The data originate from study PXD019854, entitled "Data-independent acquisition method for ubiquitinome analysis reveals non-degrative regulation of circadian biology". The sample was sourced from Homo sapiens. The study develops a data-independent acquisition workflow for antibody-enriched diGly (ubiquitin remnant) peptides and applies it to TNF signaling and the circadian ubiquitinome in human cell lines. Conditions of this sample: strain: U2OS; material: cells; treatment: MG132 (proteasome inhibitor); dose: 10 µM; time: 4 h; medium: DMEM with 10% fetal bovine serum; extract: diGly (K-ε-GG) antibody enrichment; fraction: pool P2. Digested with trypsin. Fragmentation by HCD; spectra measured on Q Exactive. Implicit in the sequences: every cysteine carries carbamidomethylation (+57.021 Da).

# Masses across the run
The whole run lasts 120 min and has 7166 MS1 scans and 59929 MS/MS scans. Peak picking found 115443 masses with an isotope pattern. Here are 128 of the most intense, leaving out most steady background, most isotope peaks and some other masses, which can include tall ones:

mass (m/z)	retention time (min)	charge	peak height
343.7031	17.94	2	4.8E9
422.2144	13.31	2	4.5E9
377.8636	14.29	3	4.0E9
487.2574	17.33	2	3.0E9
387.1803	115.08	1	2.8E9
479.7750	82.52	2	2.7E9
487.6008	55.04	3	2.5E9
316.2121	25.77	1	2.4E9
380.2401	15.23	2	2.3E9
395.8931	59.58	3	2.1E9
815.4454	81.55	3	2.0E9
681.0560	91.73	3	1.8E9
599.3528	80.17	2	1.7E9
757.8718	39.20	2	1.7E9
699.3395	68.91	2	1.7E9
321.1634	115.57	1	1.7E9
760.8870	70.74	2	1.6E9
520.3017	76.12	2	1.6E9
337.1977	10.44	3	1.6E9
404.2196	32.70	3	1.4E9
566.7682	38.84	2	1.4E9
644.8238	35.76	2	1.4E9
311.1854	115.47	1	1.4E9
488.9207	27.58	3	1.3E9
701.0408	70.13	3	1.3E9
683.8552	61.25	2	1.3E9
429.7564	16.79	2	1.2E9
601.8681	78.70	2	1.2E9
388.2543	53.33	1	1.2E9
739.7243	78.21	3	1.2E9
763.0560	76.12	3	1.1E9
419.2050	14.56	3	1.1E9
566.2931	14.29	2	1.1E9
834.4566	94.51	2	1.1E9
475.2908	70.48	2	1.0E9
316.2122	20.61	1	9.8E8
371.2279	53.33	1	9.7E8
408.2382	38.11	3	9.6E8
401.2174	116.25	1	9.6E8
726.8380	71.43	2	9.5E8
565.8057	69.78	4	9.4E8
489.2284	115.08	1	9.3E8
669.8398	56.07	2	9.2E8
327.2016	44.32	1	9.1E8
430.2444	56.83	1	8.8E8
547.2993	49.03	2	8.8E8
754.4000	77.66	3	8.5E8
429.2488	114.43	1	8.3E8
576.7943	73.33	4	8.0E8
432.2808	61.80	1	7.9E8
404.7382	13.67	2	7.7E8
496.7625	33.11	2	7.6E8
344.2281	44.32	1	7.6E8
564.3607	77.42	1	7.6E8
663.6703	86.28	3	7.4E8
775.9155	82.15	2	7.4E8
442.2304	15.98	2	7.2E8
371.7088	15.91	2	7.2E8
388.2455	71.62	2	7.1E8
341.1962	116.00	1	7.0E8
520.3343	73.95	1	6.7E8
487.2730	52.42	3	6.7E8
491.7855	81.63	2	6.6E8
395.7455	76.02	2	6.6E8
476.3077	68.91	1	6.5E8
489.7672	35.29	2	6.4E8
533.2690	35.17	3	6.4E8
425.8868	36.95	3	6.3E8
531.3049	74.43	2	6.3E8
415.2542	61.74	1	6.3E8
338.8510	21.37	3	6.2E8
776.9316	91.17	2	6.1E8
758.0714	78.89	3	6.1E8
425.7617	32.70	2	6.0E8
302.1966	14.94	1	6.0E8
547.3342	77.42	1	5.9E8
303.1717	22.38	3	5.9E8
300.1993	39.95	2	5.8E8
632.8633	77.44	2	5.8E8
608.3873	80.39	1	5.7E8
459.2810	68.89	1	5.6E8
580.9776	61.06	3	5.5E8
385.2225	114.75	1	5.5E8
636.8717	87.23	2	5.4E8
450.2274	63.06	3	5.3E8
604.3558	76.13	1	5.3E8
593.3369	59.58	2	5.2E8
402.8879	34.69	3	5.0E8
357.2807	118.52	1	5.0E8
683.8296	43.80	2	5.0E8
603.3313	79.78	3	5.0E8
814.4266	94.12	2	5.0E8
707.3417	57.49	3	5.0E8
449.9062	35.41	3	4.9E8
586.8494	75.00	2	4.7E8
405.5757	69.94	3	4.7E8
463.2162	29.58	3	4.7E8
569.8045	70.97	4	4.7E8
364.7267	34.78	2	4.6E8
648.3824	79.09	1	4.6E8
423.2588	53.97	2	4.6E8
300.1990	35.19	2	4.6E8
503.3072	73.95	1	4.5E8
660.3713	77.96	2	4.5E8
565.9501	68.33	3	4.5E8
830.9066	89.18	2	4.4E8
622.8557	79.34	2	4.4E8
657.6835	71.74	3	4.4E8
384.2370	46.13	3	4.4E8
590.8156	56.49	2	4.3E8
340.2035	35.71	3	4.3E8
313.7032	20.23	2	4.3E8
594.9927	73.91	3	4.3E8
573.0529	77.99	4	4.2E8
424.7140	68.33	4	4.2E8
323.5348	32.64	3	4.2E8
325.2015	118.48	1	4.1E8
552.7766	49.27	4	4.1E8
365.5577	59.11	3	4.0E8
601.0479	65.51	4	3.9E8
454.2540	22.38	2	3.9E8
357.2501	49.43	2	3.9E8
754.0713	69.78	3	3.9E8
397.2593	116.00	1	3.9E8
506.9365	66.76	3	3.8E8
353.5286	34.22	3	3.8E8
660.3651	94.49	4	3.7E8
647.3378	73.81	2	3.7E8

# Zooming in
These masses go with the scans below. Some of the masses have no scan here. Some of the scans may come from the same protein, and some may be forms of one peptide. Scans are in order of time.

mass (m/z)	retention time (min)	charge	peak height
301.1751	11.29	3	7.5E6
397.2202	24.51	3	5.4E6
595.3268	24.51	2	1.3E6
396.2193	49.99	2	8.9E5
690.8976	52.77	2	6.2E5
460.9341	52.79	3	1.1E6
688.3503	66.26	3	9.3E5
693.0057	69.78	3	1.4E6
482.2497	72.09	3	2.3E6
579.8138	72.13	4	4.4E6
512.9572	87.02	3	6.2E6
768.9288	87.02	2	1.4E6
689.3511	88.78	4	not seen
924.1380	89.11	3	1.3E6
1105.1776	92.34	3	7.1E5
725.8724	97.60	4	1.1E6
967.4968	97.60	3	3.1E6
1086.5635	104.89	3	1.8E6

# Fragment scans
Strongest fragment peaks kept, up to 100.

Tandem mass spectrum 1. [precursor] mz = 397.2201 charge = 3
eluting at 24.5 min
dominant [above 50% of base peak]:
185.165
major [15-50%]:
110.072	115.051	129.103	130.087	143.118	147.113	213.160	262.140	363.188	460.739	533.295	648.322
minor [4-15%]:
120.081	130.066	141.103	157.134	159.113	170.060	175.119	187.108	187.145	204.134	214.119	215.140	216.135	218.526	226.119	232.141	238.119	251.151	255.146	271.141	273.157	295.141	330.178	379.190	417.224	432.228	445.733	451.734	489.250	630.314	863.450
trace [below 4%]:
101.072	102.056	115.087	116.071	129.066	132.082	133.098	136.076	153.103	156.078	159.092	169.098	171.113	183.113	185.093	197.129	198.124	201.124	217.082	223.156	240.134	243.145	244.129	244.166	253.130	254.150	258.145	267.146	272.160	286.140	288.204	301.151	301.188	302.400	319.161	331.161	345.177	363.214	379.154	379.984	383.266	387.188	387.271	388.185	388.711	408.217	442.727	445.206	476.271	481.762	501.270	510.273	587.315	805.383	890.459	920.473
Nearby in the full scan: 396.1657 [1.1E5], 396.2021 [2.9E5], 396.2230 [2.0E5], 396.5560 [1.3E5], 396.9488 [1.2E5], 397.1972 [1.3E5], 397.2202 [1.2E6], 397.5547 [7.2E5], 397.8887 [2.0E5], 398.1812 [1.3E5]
Peak assignments: 147.11 = y(1) +K; 262.14 = y(2) +D; 363.19 = y(3) +T; 476.27 = y(4) +I; 533.30 = y(5) +G; 648.32 = y(6) +D; 890.46 = y(7) +K(+114.04); 445.73 = y(7)²⁺; 489.25 = y(8)²⁺ +S; 213.16 = b(2) +LV; 129.10 = y(1)-H2O; 130.09 = y(1)-NH3; 244.13 = y(2)-H2O; 345.18 = y(3)-H2O; 258.15 = y(5)-H2O²⁺; 630.31 = y(6)-H2O; 185.17 = a(2); 143.12 = int GI-CO; 159.11 = int VS-CO; 169.10 = int VS-H2O; 171.11 = int GI; 187.11 = int VS; 187.15 = int IT-CO; 197.13 = int IT-H2O; 215.14 = int IT; 217.08 = int TD; 254.15 = int GIT-H2O; 272.16 = int GIT; 286.14 = int DGI; 330.18 = int SK(+114.04); 387.19 = int DGIT; 445.21 = int SK(+114.04)D
Rank 1: LVSK(+114.04)DGITDK
Chance of being right: 99%
From: Adhesion G protein-coupled receptor B1 (ADGRB1, O14514)

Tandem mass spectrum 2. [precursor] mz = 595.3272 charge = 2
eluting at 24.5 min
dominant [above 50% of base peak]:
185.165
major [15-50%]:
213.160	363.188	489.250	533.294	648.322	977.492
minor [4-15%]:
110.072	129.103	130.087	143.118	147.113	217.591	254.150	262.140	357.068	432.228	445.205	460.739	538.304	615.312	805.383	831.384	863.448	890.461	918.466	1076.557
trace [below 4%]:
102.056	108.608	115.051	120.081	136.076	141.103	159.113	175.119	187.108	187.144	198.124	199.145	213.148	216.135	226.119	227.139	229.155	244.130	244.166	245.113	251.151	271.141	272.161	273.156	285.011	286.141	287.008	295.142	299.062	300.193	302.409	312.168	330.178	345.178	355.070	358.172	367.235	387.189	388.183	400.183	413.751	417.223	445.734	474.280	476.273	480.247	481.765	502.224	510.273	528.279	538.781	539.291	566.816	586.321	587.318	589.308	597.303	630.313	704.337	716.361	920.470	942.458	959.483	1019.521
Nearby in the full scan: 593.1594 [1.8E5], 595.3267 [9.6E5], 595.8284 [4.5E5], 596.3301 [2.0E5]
Same neutral mass as scan 1, at another charge and at about the same time. Shared peaks include scan 1's y(2), y(3), y(4), y(5), y(6), y(7), y(7)²⁺ and y(8)²⁺.
Peak assignments: 147.11 = y(1) +K; 262.14 = y(2) +D; 363.19 = y(3) +T; 476.27 = y(4) +I; 533.29 = y(5) +G; 648.32 = y(6) +D; 890.46 = y(7) +K(+114.04); 445.73 = y(7)²⁺; 977.49 = y(8) +S; 489.25 = y(8)²⁺; 1076.56 = y(9) +V; 538.78 = y(9)²⁺; 213.16 = b(2) +LV; 300.19 = b(3) +S; 129.10 = y(1)-H2O; 130.09 = y(1)-NH3; 244.13 = y(2)-H2O; 245.11 = y(2)-NH3; 345.18 = y(3)-H2O; 630.31 = y(6)-H2O; 959.48 = y(8)-H2O; 480.25 = y(8)-H2O²⁺; 185.17 = a(2); 586.32 = parent-H2O²⁺; 159.11 = int VS-CO; 187.11 = int VS; 254.15 = int GIT-H2O; 272.16 = int GIT; 286.14 = int DGI; 312.17 = int SK(+114.04)-H2O; 330.18 = int SK(+114.04); 358.17 = int K(+114.04)D; 387.19 = int DGIT; 445.21 = int SK(+114.04)D; 502.22 = int SK(+114.04)DG; 528.28 = int K(+114.04)DGI
Rank 1: LVSK(+114.04)DGITDK
Chance of being right: 99%
From: Adhesion G protein-coupled receptor B1 (ADGRB1, O14514)

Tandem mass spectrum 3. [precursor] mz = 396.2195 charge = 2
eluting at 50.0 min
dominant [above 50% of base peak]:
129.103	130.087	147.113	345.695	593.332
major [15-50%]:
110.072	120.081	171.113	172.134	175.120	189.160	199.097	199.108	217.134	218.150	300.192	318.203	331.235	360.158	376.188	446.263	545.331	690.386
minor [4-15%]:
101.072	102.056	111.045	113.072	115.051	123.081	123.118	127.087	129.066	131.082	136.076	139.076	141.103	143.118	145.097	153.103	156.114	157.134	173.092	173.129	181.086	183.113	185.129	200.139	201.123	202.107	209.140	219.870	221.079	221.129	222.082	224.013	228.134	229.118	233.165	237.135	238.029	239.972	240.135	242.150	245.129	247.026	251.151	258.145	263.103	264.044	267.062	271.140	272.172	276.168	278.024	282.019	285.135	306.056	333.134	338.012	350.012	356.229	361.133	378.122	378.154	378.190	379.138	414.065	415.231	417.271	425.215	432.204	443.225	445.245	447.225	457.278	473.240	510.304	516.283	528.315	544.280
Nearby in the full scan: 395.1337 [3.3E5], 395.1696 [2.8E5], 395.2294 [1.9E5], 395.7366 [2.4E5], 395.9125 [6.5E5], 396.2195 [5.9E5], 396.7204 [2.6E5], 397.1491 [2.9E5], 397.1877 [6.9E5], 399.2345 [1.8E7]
Peak assignments: 147.11 = y(1) +K; 218.15 = y(2) +A; 331.24 = y(3) +L; 446.26 = y(4) +D; 593.33 = y(5) +F; 690.39 = y(6) +P; 345.70 = y(6)²⁺; 199.11 = b(2) +TP; 129.10 = y(1)-H2O; 130.09 = y(1)-NH3; 200.14 = y(2)-H2O; 201.12 = y(2)-NH3; 171.11 = a(2); 360.16 = int PFD; 376.19 = int FDL; 447.23 = int FDLA; 473.24 = int PFDL; 544.28 = int PFDLA; 120.08 = Imm-F
Rank 1: TPFDLAK
Chance of being right: 95%
From: Activating signal cointegrator 1 (TRIP4, Q15650)

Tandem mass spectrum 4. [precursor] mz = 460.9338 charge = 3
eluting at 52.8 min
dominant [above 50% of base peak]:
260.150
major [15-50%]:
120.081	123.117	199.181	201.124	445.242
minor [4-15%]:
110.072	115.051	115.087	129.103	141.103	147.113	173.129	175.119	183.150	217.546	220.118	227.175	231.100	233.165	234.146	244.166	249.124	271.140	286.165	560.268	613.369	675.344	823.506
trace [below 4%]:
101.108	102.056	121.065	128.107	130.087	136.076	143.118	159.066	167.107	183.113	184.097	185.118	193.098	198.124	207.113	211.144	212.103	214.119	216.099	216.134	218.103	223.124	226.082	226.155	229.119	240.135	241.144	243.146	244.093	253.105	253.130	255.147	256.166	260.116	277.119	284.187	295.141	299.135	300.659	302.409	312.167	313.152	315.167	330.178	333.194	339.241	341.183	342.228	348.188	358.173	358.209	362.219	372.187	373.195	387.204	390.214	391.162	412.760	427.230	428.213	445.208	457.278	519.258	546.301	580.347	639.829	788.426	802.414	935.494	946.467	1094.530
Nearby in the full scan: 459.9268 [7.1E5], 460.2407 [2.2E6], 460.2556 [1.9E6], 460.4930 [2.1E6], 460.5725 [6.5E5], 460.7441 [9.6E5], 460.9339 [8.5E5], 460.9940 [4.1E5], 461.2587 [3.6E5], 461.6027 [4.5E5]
Peak assignments: 147.11 = y(1) +K; 244.17 = y(2) +P; 358.21 = y(3) +N; 457.28 = y(4) +V; 613.37 = y(6) +GV; 823.51 = y(8) +PI; 229.12 = b(2) +DL; 129.10 = y(1)-H2O; 130.09 = y(1)-NH3; 226.16 = y(2)-H2O; 341.18 = y(3)-NH3; 201.12 = a(2); 101.11 = Imm-K
Rank 1: DLSK(+114.04)PIGVVNPK
Chance of being right: 90%
From: Neurobeachin-like protein 2 (NBEAL2, Q6ZNJ1)

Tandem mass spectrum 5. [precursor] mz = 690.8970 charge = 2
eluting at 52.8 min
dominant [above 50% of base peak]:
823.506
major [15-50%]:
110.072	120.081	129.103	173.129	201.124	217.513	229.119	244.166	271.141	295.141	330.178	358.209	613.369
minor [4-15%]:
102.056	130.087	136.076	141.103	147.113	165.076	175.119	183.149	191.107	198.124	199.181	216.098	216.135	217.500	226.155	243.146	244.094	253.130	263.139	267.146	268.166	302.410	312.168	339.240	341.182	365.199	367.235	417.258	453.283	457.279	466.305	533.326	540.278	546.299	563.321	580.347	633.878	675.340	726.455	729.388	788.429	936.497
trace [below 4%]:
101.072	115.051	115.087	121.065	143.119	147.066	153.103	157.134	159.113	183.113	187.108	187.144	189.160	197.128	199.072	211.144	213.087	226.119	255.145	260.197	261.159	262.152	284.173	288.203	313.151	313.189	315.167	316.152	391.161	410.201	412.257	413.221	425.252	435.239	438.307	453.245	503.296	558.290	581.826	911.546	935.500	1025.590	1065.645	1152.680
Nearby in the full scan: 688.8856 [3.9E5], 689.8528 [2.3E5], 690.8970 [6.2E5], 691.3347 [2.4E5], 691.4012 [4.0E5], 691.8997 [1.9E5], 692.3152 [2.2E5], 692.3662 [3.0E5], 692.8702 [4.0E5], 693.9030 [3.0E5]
Same neutral mass as scan 4, at another charge and at about the same time. Recurring here: that scan's b(2), y(1), y(2), y(3), y(4), y(6) and y(8).
Peak assignments: 147.11 = y(1) +K; 244.17 = y(2) +P; 358.21 = y(3) +N; 457.28 = y(4) +V; 613.37 = y(6) +GV; 726.46 = y(7) +I; 823.51 = y(8) +P; 412.26 = y(8)²⁺; 1065.65 = y(9) +K(+114.04); 533.33 = y(9)²⁺; 1152.68 = y(10) +S; 229.12 = b(2) +DL; 316.15 = b(3) +S; 558.29 = b(4) +K(+114.04); 129.10 = y(1)-H2O; 130.09 = y(1)-NH3; 226.16 = y(2)-H2O; 341.18 = y(3)-NH3; 540.28 = b(4)-H2O; 503.30 = b(9)-H2O²⁺; 201.12 = a(2); 268.17 = int PIG; 313.19 = int VVN; 367.24 = int PIGV; 453.28 = int K(+114.04)PI; 466.31 = int PIGVV; 580.35 = int PIGVVN
Rank 1: DLSK(+114.04)PIGVVNPK
Chance of being right: 99%
From: Neurobeachin-like protein 2 (NBEAL2, Q6ZNJ1)

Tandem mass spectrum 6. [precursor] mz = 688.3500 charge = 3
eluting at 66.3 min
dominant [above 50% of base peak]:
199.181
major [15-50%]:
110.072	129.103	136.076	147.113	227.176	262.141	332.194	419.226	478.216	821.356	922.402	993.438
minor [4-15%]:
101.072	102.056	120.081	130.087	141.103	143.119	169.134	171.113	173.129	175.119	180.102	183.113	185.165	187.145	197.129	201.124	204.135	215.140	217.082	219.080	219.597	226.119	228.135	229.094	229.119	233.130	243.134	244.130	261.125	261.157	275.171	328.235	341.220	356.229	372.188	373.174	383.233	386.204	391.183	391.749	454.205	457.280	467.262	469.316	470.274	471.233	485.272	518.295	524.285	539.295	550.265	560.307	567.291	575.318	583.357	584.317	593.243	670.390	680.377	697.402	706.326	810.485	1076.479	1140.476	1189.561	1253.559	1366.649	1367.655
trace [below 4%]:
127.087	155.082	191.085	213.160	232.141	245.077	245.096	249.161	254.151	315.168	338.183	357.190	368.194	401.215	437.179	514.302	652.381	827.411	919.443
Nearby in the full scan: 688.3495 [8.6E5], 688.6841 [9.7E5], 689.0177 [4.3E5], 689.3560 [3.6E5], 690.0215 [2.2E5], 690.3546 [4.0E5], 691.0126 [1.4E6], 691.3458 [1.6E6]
Peak assignments: 147.11 = y(1) +K; 262.14 = y(2) +D; 391.18 = y(3) +E; 478.22 = y(4) +S; 593.24 = y(5) +D; 706.33 = y(6) +L; 821.36 = y(7) +D; 922.40 = y(8) +T; 993.44 = y(9) +A; 1140.48 = y(10) +M(+15.99); 1253.56 = y(11) +L; 1366.65 = y(12) +I; 227.18 = b(2) +II; 341.22 = b(3) +N; 697.40 = b(5) +NK(+114.04); 810.49 = b(6) +I; 129.10 = y(1)-H2O; 130.09 = y(1)-NH3; 244.13 = y(2)-H2O; 373.17 = y(3)-H2O; 1076.48 = y(10)-CH4SO; 1189.56 = y(11)-CH4SO; 680.38 = b(5)-NH3; 199.18 = a(2); 469.32 = int K(+114.04)IL; 470.27 = int NK(+114.04)I; 471.23 = int NNK(+114.04); 583.36 = int NK(+114.04)IL; 584.32 = int INNK(+114.04); 102.06 = Imm-E; 1367.66 = y(12) M+1
Rank 1: IINNK(+114.04)ILM(+15.99)ATDLDSEDK
Chance of being right: 99%
From: FRAS1-related extracellular matrix protein 2 (FREM2, Q5SZK8)

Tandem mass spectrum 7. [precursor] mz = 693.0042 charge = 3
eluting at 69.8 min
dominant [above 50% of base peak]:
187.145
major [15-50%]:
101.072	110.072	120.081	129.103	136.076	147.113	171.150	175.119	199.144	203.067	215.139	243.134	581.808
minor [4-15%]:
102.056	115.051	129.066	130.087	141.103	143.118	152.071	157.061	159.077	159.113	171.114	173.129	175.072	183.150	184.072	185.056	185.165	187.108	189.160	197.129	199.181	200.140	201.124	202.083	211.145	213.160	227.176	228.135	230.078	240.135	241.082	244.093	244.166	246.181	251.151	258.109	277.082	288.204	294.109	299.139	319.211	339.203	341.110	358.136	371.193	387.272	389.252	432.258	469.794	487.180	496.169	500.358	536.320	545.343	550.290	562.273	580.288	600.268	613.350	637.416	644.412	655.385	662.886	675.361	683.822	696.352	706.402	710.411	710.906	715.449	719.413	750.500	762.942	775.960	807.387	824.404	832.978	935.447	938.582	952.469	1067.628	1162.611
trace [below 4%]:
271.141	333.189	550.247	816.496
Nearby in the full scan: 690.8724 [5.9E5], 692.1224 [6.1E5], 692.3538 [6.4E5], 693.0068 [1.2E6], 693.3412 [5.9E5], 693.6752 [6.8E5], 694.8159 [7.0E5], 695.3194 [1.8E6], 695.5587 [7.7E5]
Peak assignments: 147.11 = y(1) +K; 389.25 = y(2) +K(+114.04); 536.32 = y(3) +F; 696.35 = y(4) +C; 824.40 = y(5) +Q; 952.47 = y(6) +Q; 1162.61 = y(8) +PL; 581.81 = y(8)²⁺; 230.08 = b(2) +ND; 358.14 = b(3) +Q; 487.18 = b(4) +E; 600.27 = b(5) +L; 129.10 = y(1)-H2O; 130.09 = y(1)-NH3; 807.39 = y(5)-NH3; 935.45 = y(6)-NH3; 341.11 = b(3)-NH3; 202.08 = a(2); 101.07 = Imm-Q; 102.06 = Imm-E; 120.08 = Imm-F
Rank 1: NDQELISDPLQQCFK(+114.04)K
Chance of being right: 99%
From: Activating signal cointegrator 1 (TRIP4, Q15650)
Likely co-fragmented peptide: IEVNESGTVASSSTAVIVSAR (3+), giving 175.12 = y(1); 243.13 = b(2); 333.19 = y(3); 432.26 = y(4); 545.34 = y(5); 644.41 = y(6); 715.45 = y(7); 816.50 = y(8)

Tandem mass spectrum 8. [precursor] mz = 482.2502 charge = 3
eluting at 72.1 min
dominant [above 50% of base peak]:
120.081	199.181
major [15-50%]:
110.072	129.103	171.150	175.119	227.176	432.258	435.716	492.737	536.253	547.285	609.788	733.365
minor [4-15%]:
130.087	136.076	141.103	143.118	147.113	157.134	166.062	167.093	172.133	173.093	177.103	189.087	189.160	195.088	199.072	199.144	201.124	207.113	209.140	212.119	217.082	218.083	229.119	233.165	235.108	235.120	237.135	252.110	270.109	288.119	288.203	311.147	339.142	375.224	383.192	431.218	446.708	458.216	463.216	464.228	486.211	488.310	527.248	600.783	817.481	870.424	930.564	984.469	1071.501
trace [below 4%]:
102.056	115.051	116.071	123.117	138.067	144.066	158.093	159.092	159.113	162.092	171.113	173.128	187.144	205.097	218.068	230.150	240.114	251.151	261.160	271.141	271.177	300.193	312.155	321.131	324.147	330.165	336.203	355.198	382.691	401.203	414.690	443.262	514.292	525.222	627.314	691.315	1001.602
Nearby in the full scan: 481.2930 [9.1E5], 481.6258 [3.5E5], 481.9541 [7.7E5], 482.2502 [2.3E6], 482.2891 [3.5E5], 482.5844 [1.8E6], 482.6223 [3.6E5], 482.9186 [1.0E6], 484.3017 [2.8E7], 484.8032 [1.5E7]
Peak assignments: 175.12 = y(1) +R; 288.20 = y(2) +L; 432.26 = y(4) +GS; 547.29 = y(5) +D; 733.37 = y(6) +W; 870.42 = y(7) +H; 435.72 = y(7)²⁺; 464.23 = y(8)²⁺ +G; 984.47 = y(9) +G; 492.74 = y(9)²⁺; 1071.50 = y(10) +S; 536.25 = y(10)²⁺; 609.79 = y(11)²⁺ +F; 227.18 = b(2) +LL; 158.09 = y(1)-NH3; 271.18 = y(2)-NH3; 527.25 = y(10)-H2O²⁺; 600.78 = y(11)-H2O²⁺; 443.26 = b(4)-H2O; 199.18 = a(2); 115.05 = int GG; 167.09 = int GH-CO; 173.13 = int SL-CO; 195.09 = int GH; 201.12 = int SL; 207.11 = int FS-CO; 233.17 = int LF-CO; 235.11 = int FS; 252.11 = int GGH; 261.16 = int LF; 324.15 = int HW; 339.14 = int SGGH; 110.07 = Imm-H; 120.08 = Imm-F; 159.09 = Imm-W
Rank 1: LLFSGGHWDGSLR
Chance of being right: 99%
From: Neurobeachin-like protein 2 (NBEAL2, Q6ZNJ1)

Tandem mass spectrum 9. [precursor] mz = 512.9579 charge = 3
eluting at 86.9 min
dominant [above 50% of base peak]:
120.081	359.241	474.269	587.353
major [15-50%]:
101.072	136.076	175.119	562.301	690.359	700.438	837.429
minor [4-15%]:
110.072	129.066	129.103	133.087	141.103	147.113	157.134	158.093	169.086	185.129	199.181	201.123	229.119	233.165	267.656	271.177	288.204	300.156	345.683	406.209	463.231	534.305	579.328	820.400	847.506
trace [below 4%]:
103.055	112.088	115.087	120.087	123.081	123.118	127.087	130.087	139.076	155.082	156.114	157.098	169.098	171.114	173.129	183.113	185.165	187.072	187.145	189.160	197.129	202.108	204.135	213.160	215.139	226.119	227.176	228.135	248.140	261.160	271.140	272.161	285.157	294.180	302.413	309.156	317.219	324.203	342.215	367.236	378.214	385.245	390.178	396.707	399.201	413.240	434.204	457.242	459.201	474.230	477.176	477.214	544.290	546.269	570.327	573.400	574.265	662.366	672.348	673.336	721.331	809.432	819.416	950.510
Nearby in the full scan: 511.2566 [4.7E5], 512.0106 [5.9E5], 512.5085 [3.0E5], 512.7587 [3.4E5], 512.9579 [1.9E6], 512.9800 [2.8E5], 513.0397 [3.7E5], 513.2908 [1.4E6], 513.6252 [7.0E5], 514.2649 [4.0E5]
Peak assignments: 175.12 = y(1) +R; 288.20 = y(2) +L; 359.24 = y(3) +A; 474.27 = y(4) +D; 587.35 = y(5) +L; 294.18 = y(5)²⁺; 700.44 = y(6) +I; 847.51 = y(7) +F; 406.21 = b(2) +K(+114.04)Y; 463.23 = b(3) +G; 562.30 = b(4) +V; 690.36 = b(5) +Q; 345.68 = b(5)²⁺; 837.43 = b(6) +F; 950.51 = b(7) +I; 158.09 = y(1)-NH3; 271.18 = y(2)-NH3; 342.22 = y(3)-NH3; 457.24 = y(4)-NH3; 570.33 = y(5)-NH3; 544.29 = b(4)-H2O; 672.35 = b(5)-H2O; 673.34 = b(5)-NH3; 819.42 = b(6)-H2O; 820.40 = b(6)-NH3; 378.21 = a(2); 534.31 = a(4); 662.37 = a(5); 809.43 = a(6); 129.10 = int GV-CO; 157.10 = int GV; 157.13 = int AL-CO; 185.13 = int AL; 187.07 = int DA; 199.18 = int IL-CO; 201.12 = int LD-CO; 227.18 = int IL; 228.14 = int VQ; 229.12 = int LD; 233.17 = int FI-CO; 261.16 = int FI; 285.16 = int GVQ; 300.16 = int LDA; 413.24 = int ILDA; 101.07 = Imm-Q; 112.09 = Imm-R-NH3; 120.08 = Imm-F; 136.08 = Imm-Y
Rank 1: K(+114.04)YGVQFILDALR
Chance of being right: 99%
From: Neurobeachin-like protein 2 (NBEAL2, Q6ZNJ1)

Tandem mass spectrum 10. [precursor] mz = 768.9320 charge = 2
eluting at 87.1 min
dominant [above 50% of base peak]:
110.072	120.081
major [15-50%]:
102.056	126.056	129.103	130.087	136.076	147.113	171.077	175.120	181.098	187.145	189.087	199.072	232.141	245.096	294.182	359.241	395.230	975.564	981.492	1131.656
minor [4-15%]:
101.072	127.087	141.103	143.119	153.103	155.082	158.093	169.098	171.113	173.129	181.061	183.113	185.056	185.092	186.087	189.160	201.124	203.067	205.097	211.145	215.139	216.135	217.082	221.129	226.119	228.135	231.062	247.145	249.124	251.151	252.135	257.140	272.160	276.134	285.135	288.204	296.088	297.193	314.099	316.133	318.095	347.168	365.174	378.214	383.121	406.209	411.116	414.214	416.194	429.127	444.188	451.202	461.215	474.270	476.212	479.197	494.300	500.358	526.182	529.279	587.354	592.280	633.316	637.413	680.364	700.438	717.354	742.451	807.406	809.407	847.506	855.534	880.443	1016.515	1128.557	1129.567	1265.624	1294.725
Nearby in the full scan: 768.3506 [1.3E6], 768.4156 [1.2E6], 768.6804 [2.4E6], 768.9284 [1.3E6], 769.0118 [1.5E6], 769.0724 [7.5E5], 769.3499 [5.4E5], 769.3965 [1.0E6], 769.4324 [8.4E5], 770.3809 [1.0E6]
The same neutral mass as scan 9, at another charge and at about the same time. The peaks in common include scan 9's b(2), y(1), y(2), y(3), y(4), y(5), y(6) and y(7).
Peak assignments: 175.12 = y(1) +R; 288.20 = y(2) +L; 359.24 = y(3) +A; 474.27 = y(4) +D; 587.35 = y(5) +L; 700.44 = y(6) +I; 847.51 = y(7) +F; 975.56 = y(8) +Q; 1131.66 = y(10) +GV; 1294.73 = y(11) +Y; 406.21 = b(2) +K(+114.04)Y; 158.09 = y(1)-NH3; 378.21 = a(2); 101.07 = Imm-Q; 120.08 = Imm-F; 136.08 = Imm-Y
Rank 1: K(+114.04)YGVQFILDALR
Chance of being right: 99%
From: Neurobeachin-like protein 2 (NBEAL2, Q6ZNJ1)
Likely co-fragmented peptide: ESDDPM(+15.99)AYIHFTAEGEVTFK (3+), giving 147.11 = y(1); 217.08 = b(2); 294.18 = y(2); 395.23 = y(3); 494.30 = y(4); 680.36 = y(6); 809.41 = y(7); 880.44 = y(8); 981.49 = y(9); 1128.56 = y(10); 1265.62 = y(11)

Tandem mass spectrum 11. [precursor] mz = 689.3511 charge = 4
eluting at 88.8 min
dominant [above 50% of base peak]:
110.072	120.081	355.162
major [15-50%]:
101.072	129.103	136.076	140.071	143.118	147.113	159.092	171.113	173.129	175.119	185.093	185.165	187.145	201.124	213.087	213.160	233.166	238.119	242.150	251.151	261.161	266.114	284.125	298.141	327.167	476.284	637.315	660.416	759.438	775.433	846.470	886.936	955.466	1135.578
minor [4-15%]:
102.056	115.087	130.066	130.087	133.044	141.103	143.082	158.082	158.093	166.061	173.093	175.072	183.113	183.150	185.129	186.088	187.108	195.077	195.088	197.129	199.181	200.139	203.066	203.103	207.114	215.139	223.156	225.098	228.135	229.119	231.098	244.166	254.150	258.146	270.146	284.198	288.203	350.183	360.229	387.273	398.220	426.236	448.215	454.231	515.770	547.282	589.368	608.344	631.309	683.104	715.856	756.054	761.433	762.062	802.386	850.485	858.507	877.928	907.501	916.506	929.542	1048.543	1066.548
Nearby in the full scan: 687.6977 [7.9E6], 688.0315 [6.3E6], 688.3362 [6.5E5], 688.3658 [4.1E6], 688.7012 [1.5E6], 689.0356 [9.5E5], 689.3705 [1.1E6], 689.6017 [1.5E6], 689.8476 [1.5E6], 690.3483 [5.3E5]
Peak assignments: 175.12 = y(1) +R; 288.20 = y(2) +I; 476.28 = y(4) +ST; 589.37 = y(5) +L; 775.43 = y(7) +DA; 846.47 = y(8) +A; 1048.54 = y(9) +W(+15.99); 1135.58 = y(10) +S; 715.86 = y(13)²⁺ +TGH; 886.94 = y(17)²⁺; 955.47 = y(18)²⁺ +H; 637.32 = y(18)³⁺; 231.10 = b(2) +ET; 158.09 = y(1)-NH3; 515.77 = y(9)-H2O²⁺; 877.93 = y(17)-H2O²⁺; 213.09 = b(2)-H2O; 284.13 = b(3)-H2O; 355.16 = b(4)-H2O; 454.23 = b(5)-H2O; 102.06 = a(1); 203.10 = a(2); 228.14 = int GLG; 242.15 = int AAV; 284.20 = int AVI; 360.23 = int VIF; 398.22 = int FLH; 110.07 = Imm-H; 120.08 = Imm-F; 159.09 = Imm-W
Rank 1: ETAAVIFLHGLGDTGHSW(+15.99)ADALSTIR
Chance of being right: 90%
From: Acyl-protein thioesterase 2 (LYPLA2, O95372)

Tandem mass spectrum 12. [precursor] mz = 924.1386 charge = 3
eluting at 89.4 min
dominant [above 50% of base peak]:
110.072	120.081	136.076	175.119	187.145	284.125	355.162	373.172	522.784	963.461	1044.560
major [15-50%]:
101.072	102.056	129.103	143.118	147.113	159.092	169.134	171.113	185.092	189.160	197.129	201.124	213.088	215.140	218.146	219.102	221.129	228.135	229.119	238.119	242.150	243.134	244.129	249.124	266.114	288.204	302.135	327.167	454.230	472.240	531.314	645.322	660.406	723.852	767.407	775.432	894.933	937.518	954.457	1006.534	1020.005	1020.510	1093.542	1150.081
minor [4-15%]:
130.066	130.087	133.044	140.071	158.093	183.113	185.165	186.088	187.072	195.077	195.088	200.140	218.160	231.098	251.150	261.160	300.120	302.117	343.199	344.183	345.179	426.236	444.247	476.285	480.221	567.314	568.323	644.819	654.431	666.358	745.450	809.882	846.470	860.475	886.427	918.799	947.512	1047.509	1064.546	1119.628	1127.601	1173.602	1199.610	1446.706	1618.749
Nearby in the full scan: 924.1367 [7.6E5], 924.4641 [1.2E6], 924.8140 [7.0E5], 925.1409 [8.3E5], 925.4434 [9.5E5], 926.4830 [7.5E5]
Relative to scan 11, the neutral mass is about 16.02 Da heavier. Shared peaks include that scan's b(2), y(1), y(2), y(4), y(7) and y(8). Moved by the same mass, divided by the ion's charge: scan 11's y(9) to 1064.55, y(13)²⁺ to 723.85, y(17)²⁺ to 894.93, y(18)²⁺ to 963.46.
Peak assignments: 175.12 = y(1) +R; 288.20 = y(2) +I; 476.29 = y(4) +ST; 660.41 = y(6) +AL; 775.43 = y(7) +D; 846.47 = y(8) +A; 1064.55 = y(9) +W(+31.99); 644.82 = y(11)²⁺ +HS; 1446.71 = y(13) +TG; 723.85 = y(13)²⁺; 1618.75 = y(15) +GD; 809.88 = y(15)²⁺; 894.93 = y(17)²⁺ +GL; 963.46 = y(18)²⁺ +H; 1020.01 = y(19)²⁺ +L; 1093.54 = y(20)²⁺ +F; 1150.08 = y(21)²⁺ +I; 1199.61 = y(22)²⁺ +V; 231.10 = b(2) +ET; 302.14 = b(3) +A; 373.17 = b(4) +A; 472.24 = b(5) +V; 158.09 = y(1)-NH3; 1047.51 = y(9)-NH3; 954.46 = y(18)-H2O²⁺; 213.09 = b(2)-H2O; 284.13 = b(3)-H2O; 355.16 = b(4)-H2O; 454.23 = b(5)-H2O; 567.31 = b(6)-H2O; 102.06 = a(1); 345.18 = a(4); 444.25 = a(5); 143.12 = int AV-CO; 171.11 = int AV; 183.11 = int LS-H2O; 187.07 = int AD; 187.15 = int TI-CO; 195.09 = int HG; 197.13 = int TI-H2O; 201.12 = int LS; 215.14 = int TI; 228.14 = int GLG; 242.15 = int AAV; 244.13 = int TAA; 251.15 = int LH; 261.16 = int IF; 343.20 = int TAAV; 110.07 = Imm-H; 120.08 = Imm-F; 159.09 = Imm-W; 645.32 = y(11)²⁺ M+1; 1020.51 = y(19)²⁺ M+1
Rank 1: ETAAVIFLHGLGDTGHSW(+31.99)ADALSTIR
Chance of being right: 90%
From: Acyl-protein thioesterase 2 (LYPLA2, O95372)

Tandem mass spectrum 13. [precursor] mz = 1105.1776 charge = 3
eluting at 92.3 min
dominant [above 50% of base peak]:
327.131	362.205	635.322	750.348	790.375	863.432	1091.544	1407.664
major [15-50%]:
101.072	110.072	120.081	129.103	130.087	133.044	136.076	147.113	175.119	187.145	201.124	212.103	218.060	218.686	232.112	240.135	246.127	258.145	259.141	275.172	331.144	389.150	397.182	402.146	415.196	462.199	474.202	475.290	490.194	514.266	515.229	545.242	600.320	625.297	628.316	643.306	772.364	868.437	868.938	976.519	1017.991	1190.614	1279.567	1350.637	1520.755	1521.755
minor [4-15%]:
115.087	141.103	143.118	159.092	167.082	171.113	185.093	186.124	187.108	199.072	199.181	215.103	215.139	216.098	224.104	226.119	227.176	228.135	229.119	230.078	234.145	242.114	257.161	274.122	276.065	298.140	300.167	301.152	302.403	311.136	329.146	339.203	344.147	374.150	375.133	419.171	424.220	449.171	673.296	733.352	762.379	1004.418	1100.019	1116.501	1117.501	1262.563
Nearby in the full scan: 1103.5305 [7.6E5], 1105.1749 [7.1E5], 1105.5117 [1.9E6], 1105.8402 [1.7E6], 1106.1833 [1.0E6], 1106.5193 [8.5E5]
Peak assignments: 147.11 = y(1) +K; 275.17 = y(2) +Q; 362.21 = y(3) +S; 475.29 = y(4) +L; 635.32 = y(5) +C; 750.35 = y(6) +D; 863.43 = y(7) +I; 976.52 = y(8) +L; 1091.54 = y(9) +D; 1190.61 = y(10) +V; 1350.64 = y(11) +C; 1407.66 = y(12) +G; 1520.76 = y(13) +L; 1017.99 = y(18)²⁺; 300.17 = b(2) +GK(+114.04); 415.20 = b(3) +D; 514.27 = b(4) +V; 643.31 = b(5) +E; 790.38 = b(6) +F; 1116.50 = b(9) +PND; 1279.57 = b(10) +Y; 129.10 = y(1)-H2O; 130.09 = y(1)-NH3; 257.16 = y(2)-H2O; 258.15 = y(2)-NH3; 397.18 = b(3)-H2O; 625.30 = b(5)-H2O; 772.36 = b(6)-H2O; 762.38 = a(6); 143.12 = int LG-CO; 167.08 = int PS-H2O; 171.11 = int LG; 185.09 = int PS; 187.11 = int DV-CO; 199.18 = int LL-CO; 201.12 = int LS; 212.10 = int PN; 215.10 = int DV; 216.10 = int SQ; 218.06 = int GC; 224.10 = int PSG-H2O; 227.18 = int LL; 229.12 = int VE; 230.08 = int ND; 242.11 = int PSG; 246.13 = int CL-CO; 274.12 = int CL; 276.07 = int DC; 327.13 = int PND; 331.14 = int GCL; 344.15 = int DVE; 375.13 = int CVD; 389.15 = int IDC; 402.15 = int PSGC; 474.20 = int FPND; 490.19 = int PNDY; 515.23 = int PSGCL; 628.32 = int PSGCLL; 101.07 = Imm-Q; 120.08 = Imm-F; 133.04 = Imm-C(cam); 136.08 = Imm-Y; 1117.50 = b(9) M+1; 1521.76 = y(13) M+1
Rank 1: GK(+114.04)DVEFPNDYPSGCLLGCVDLIDCLSQK
Chance of being right: 99%
From: Activating signal cointegrator 1 (TRIP4, Q15650)

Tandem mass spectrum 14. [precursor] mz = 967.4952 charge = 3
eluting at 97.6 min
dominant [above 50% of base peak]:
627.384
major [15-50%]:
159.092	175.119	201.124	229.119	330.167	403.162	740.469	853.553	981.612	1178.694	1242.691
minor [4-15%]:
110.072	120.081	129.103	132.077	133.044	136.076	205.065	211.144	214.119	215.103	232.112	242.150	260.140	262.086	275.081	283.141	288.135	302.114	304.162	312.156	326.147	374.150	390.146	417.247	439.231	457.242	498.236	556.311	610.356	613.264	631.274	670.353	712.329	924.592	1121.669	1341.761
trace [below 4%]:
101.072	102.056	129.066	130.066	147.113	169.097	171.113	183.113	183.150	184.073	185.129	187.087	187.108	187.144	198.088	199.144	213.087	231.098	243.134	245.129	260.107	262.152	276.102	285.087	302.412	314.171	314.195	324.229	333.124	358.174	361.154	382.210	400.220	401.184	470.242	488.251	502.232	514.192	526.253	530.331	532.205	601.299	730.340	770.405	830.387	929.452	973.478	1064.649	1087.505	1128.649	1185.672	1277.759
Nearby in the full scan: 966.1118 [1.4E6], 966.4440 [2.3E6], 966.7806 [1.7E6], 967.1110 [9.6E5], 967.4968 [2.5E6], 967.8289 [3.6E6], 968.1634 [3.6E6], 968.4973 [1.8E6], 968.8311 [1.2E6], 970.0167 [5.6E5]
Peak assignments: 175.12 = y(1) +R; 304.16 = y(2) +E; 417.25 = y(3) +L; 530.33 = y(4) +L; 627.38 = y(5) +P; 314.20 = y(5)²⁺; 740.47 = y(6) +L; 853.55 = y(7) +L; 924.59 = y(8) +A; 981.61 = y(9) +G; 1128.65 = y(10) +M(+15.99); 1185.67 = y(11) +G; 1242.69 = y(12) +G; 1341.76 = y(13) +V; 229.12 = b(2) +VE; 330.17 = b(3) +T; 631.27 = b(5) +WD; 730.34 = b(6) +V; 1087.51 = b(8) +K(+114.04)D; 400.22 = y(3)-NH3; 610.36 = y(5)-NH3; 1064.65 = y(10)-CH4SO; 556.31 = y(10)-NH3²⁺; 1121.67 = y(11)-CH4SO; 1178.69 = y(12)-CH4SO; 1277.76 = y(13)-CH4SO; 312.16 = b(3)-H2O; 498.24 = b(4)-H2O; 613.26 = b(5)-H2O; 712.33 = b(6)-H2O; 201.12 = a(2); 101.07 = int GA-CO; 129.07 = int GA; 183.15 = int LP-CO; 185.13 = int AL; 187.11 = int DV-CO; 199.14 = int VV; 205.07 = int GM(+15.99); 211.14 = int LP; 213.09 = int ET-H2O; 214.12 = int VN; 215.10 = int DV; 231.10 = int ET; 232.11 = int CV-CO; 242.15 = int GAL; 243.13 = int LE; 260.11 = int CV; 260.14 = int TW-CO; 262.09 = int GGM(+15.99); 275.08 = int NC; 276.10 = int M(+15.99)GA; 288.14 = int TW; 302.11 = int WD; 314.17 = int DVV; 324.23 = int LLP; 333.12 = int GM(+15.99)GA; 358.17 = int K(+114.04)D; 361.15 = int VGGM(+15.99); 374.15 = int VNC; 401.18 = int WDV; 403.16 = int TWD; 457.24 = int DVK(+114.04); 502.23 = int TWDV; 532.21 = int ETWD; 102.06 = Imm-E; 133.04 = Imm-C(cam); 159.09 = Imm-W
Rank 1: VETWDVK(+114.04)DVVNCVGGM(+15.99)GALLPLLER
Chance of being right: 99%
From: Neurobeachin-like protein 2 (NBEAL2, Q6ZNJ1)

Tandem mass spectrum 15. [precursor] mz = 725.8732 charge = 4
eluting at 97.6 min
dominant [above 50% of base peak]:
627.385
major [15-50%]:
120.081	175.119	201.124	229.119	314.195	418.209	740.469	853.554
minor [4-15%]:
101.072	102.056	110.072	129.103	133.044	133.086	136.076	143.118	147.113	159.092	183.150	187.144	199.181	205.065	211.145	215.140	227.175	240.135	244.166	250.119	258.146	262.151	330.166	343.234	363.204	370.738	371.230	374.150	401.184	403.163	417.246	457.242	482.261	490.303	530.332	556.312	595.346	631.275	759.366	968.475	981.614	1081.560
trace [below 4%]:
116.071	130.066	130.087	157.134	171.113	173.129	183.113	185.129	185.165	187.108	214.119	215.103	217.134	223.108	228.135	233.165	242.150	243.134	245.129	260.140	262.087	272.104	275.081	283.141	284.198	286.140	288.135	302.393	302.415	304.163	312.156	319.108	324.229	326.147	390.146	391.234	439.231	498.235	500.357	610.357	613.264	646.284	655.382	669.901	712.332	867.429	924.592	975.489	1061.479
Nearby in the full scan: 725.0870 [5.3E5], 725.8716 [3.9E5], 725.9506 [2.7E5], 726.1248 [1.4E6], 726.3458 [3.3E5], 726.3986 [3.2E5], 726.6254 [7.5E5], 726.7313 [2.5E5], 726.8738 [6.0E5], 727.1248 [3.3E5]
Same neutral mass as scan 14, in a different charge state and at about the same time. Recurring here: scan 14's y(3), y(4), y(5), y(5)²⁺, y(6), y(7), y(8) and y(9).
Peak assignments: 175.12 = y(1) +R; 304.16 = y(2) +E; 417.25 = y(3) +L; 530.33 = y(4) +L; 627.39 = y(5) +P; 314.20 = y(5)²⁺; 740.47 = y(6) +L; 370.74 = y(6)²⁺; 853.55 = y(7) +L; 924.59 = y(8) +A; 981.61 = y(9) +G; 229.12 = b(2) +VE; 330.17 = b(3) +T; 631.28 = b(5) +WD; 610.36 = y(5)-NH3; 556.31 = y(10)-NH3²⁺; 312.16 = b(3)-H2O; 498.24 = b(4)-H2O; 613.26 = b(5)-H2O; 712.33 = b(6)-H2O; 201.12 = a(2); 157.13 = int AL-CO; 183.15 = int LP-CO; 185.13 = int AL; 187.11 = int DV-CO; 199.18 = int LL-CO; 205.07 = int GM(+15.99); 211.15 = int LP; 214.12 = int VN; 215.10 = int DV; 215.14 = int LE-CO; 227.18 = int LL; 242.15 = int GAL; 243.13 = int LE; 260.14 = int TW-CO; 262.09 = int GGM(+15.99); 275.08 = int NC; 288.14 = int TW; 319.11 = int GGM(+15.99)G; 324.23 = int LLP; 374.15 = int VNC; 401.18 = int WDV; 403.16 = int TWD; 457.24 = int DVK(+114.04); 102.06 = Imm-E; 133.04 = Imm-C(cam); 159.09 = Imm-W
Rank 1: VETWDVK(+114.04)DVVNCVGGM(+15.99)GALLPLLER
Chance of being right: 99%
From: Neurobeachin-like protein 2 (NBEAL2, Q6ZNJ1)

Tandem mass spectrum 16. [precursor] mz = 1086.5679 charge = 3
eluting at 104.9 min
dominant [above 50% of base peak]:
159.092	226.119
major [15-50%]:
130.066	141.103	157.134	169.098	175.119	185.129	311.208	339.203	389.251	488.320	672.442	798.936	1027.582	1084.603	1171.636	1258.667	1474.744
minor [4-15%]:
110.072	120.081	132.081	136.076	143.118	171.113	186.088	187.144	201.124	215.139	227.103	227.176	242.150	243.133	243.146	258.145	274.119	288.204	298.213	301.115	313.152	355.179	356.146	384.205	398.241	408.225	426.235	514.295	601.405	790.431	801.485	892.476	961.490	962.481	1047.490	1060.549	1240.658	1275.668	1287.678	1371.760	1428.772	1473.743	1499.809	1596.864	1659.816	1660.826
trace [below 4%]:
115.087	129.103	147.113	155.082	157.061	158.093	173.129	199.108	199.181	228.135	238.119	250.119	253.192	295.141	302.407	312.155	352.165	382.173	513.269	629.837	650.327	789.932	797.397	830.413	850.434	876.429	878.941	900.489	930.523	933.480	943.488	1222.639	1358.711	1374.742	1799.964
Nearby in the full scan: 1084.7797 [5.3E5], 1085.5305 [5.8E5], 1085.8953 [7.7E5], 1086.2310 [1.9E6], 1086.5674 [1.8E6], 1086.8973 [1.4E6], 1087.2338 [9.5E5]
Peak assignments: 175.12 = y(1) +R; 288.20 = y(2) +L; 389.25 = y(3) +T; 488.32 = y(4) +V; 601.41 = y(5) +L; 672.44 = y(6) +A; 801.49 = y(7) +E; 930.52 = y(8) +E; 1027.58 = y(9) +P; 1084.60 = y(10) +G; 1171.64 = y(11) +S; 1258.67 = y(12) +S; 629.84 = y(12)²⁺; 1371.76 = y(13) +L; 1428.77 = y(14) +G; 1499.81 = y(15) +A; 1596.86 = y(16) +P; 798.94 = y(16)²⁺; 185.13 = b(2) +AL; 298.21 = b(3) +L; 1060.55 = b(9); 1287.68 = b(11) +LN; 1358.71 = b(12) +A; 1473.74 = b(13) +D; 1659.82 = b(14) +W; 830.41 = b(14)²⁺; 878.94 = b(15)²⁺ +P; 158.09 = y(1)-NH3; 1240.66 = y(12)-H2O; 789.93 = y(16)-H2O²⁺; 157.13 = a(2); 141.10 = int PA-CO; 143.12 = int GL-CO; 155.08 = int GP; 169.10 = int PA; 171.11 = int GL; 173.13 = int LS-CO; 186.09 = int NA; 187.14 = int TL-CO; 199.11 = int PE-CO; 199.18 = int LL-CO; 201.12 = int LS; 215.14 = int TL; 226.12 = int PAG; 227.10 = int PE; 227.18 = int LL; 228.14 = int LN; 242.15 = int AGL; 243.13 = int LE; 258.15 = int GLS; 301.12 = int NAD; 339.20 = int PAGL; 355.18 = int WPA; 356.15 = int PEE; 384.21 = int FHV; 398.24 = int VLNA; 426.24 = int PAGLS; 513.27 = int PAGLSS; 110.07 = Imm-H; 120.08 = Imm-F; 136.08 = Imm-Y; 159.09 = Imm-W; 790.43 = y(16)-H2O²⁺ M+1; 1474.74 = b(13) M+1; 1660.83 = b(14) M+1
Rank 1: ALLESYFHVLNADWPAGLSSGPEEALVTLR at M+2
Chance of being right: 99%
From: Neurobeachin-like protein 2 (NBEAL2, Q6ZNJ1)

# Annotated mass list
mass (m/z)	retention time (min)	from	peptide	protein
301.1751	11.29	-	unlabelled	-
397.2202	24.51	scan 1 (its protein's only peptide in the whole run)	LVSK(+114.04)DGITDK	ADGRB1 (rests on one peptide)
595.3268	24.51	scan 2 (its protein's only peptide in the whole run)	LVSK(+114.04)DGITDK	ADGRB1 (rests on one peptide)
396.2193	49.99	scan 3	TPFDLAK	TRIP4
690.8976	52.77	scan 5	DLSK(+114.04)PIGVVNPK	NBEAL2
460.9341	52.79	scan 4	DLSK(+114.04)PIGVVNPK	NBEAL2
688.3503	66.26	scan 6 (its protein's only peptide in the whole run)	IINNK(+114.04)ILM(+15.99)ATDLDSEDK	FREM2 (rests on one peptide)
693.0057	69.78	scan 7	NDQELISDPLQQCFK(+114.04)K	TRIP4
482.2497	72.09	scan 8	LLFSGGHWDGSLR	NBEAL2
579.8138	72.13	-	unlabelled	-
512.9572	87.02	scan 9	K(+114.04)YGVQFILDALR	NBEAL2
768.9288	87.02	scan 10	K(+114.04)YGVQFILDALR	NBEAL2
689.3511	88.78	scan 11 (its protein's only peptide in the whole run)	ETAAVIFLHGLGDTGHSW(+15.99)ADALSTIR	LYPLA2 (rests on one peptide)
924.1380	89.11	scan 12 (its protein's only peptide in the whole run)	ETAAVIFLHGLGDTGHSW(+31.99)ADALSTIR	LYPLA2 (rests on one peptide)
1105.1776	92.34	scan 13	GK(+114.04)DVEFPNDYPSGCLLGCVDLIDCLSQK	TRIP4
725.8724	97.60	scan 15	VETWDVK(+114.04)DVVNCVGGM(+15.99)GALLPLLER	NBEAL2
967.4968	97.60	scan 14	VETWDVK(+114.04)DVVNCVGGM(+15.99)GALLPLLER	NBEAL2
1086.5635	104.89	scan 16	ALLESYFHVLNADWPAGLSSGPEEALVTLR at M+2	NBEAL2

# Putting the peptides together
- Scans 3, 7 and 13: 3 peptides of Activating signal cointegrator 1 (TRIP4, Q15650). These scans cover residues 74-89, 129-135 and 493-520 of its 581 residues.
- Scans 4, 5, 8, 9, 10, 14, 15 and 16: 5 peptides of Neurobeachin-like protein 2 (NBEAL2, Q6ZNJ1). These scans cover residues 275-304, 877-901, 1059-1070, 2121-2132 and 2473-2485 of its 2754 residues.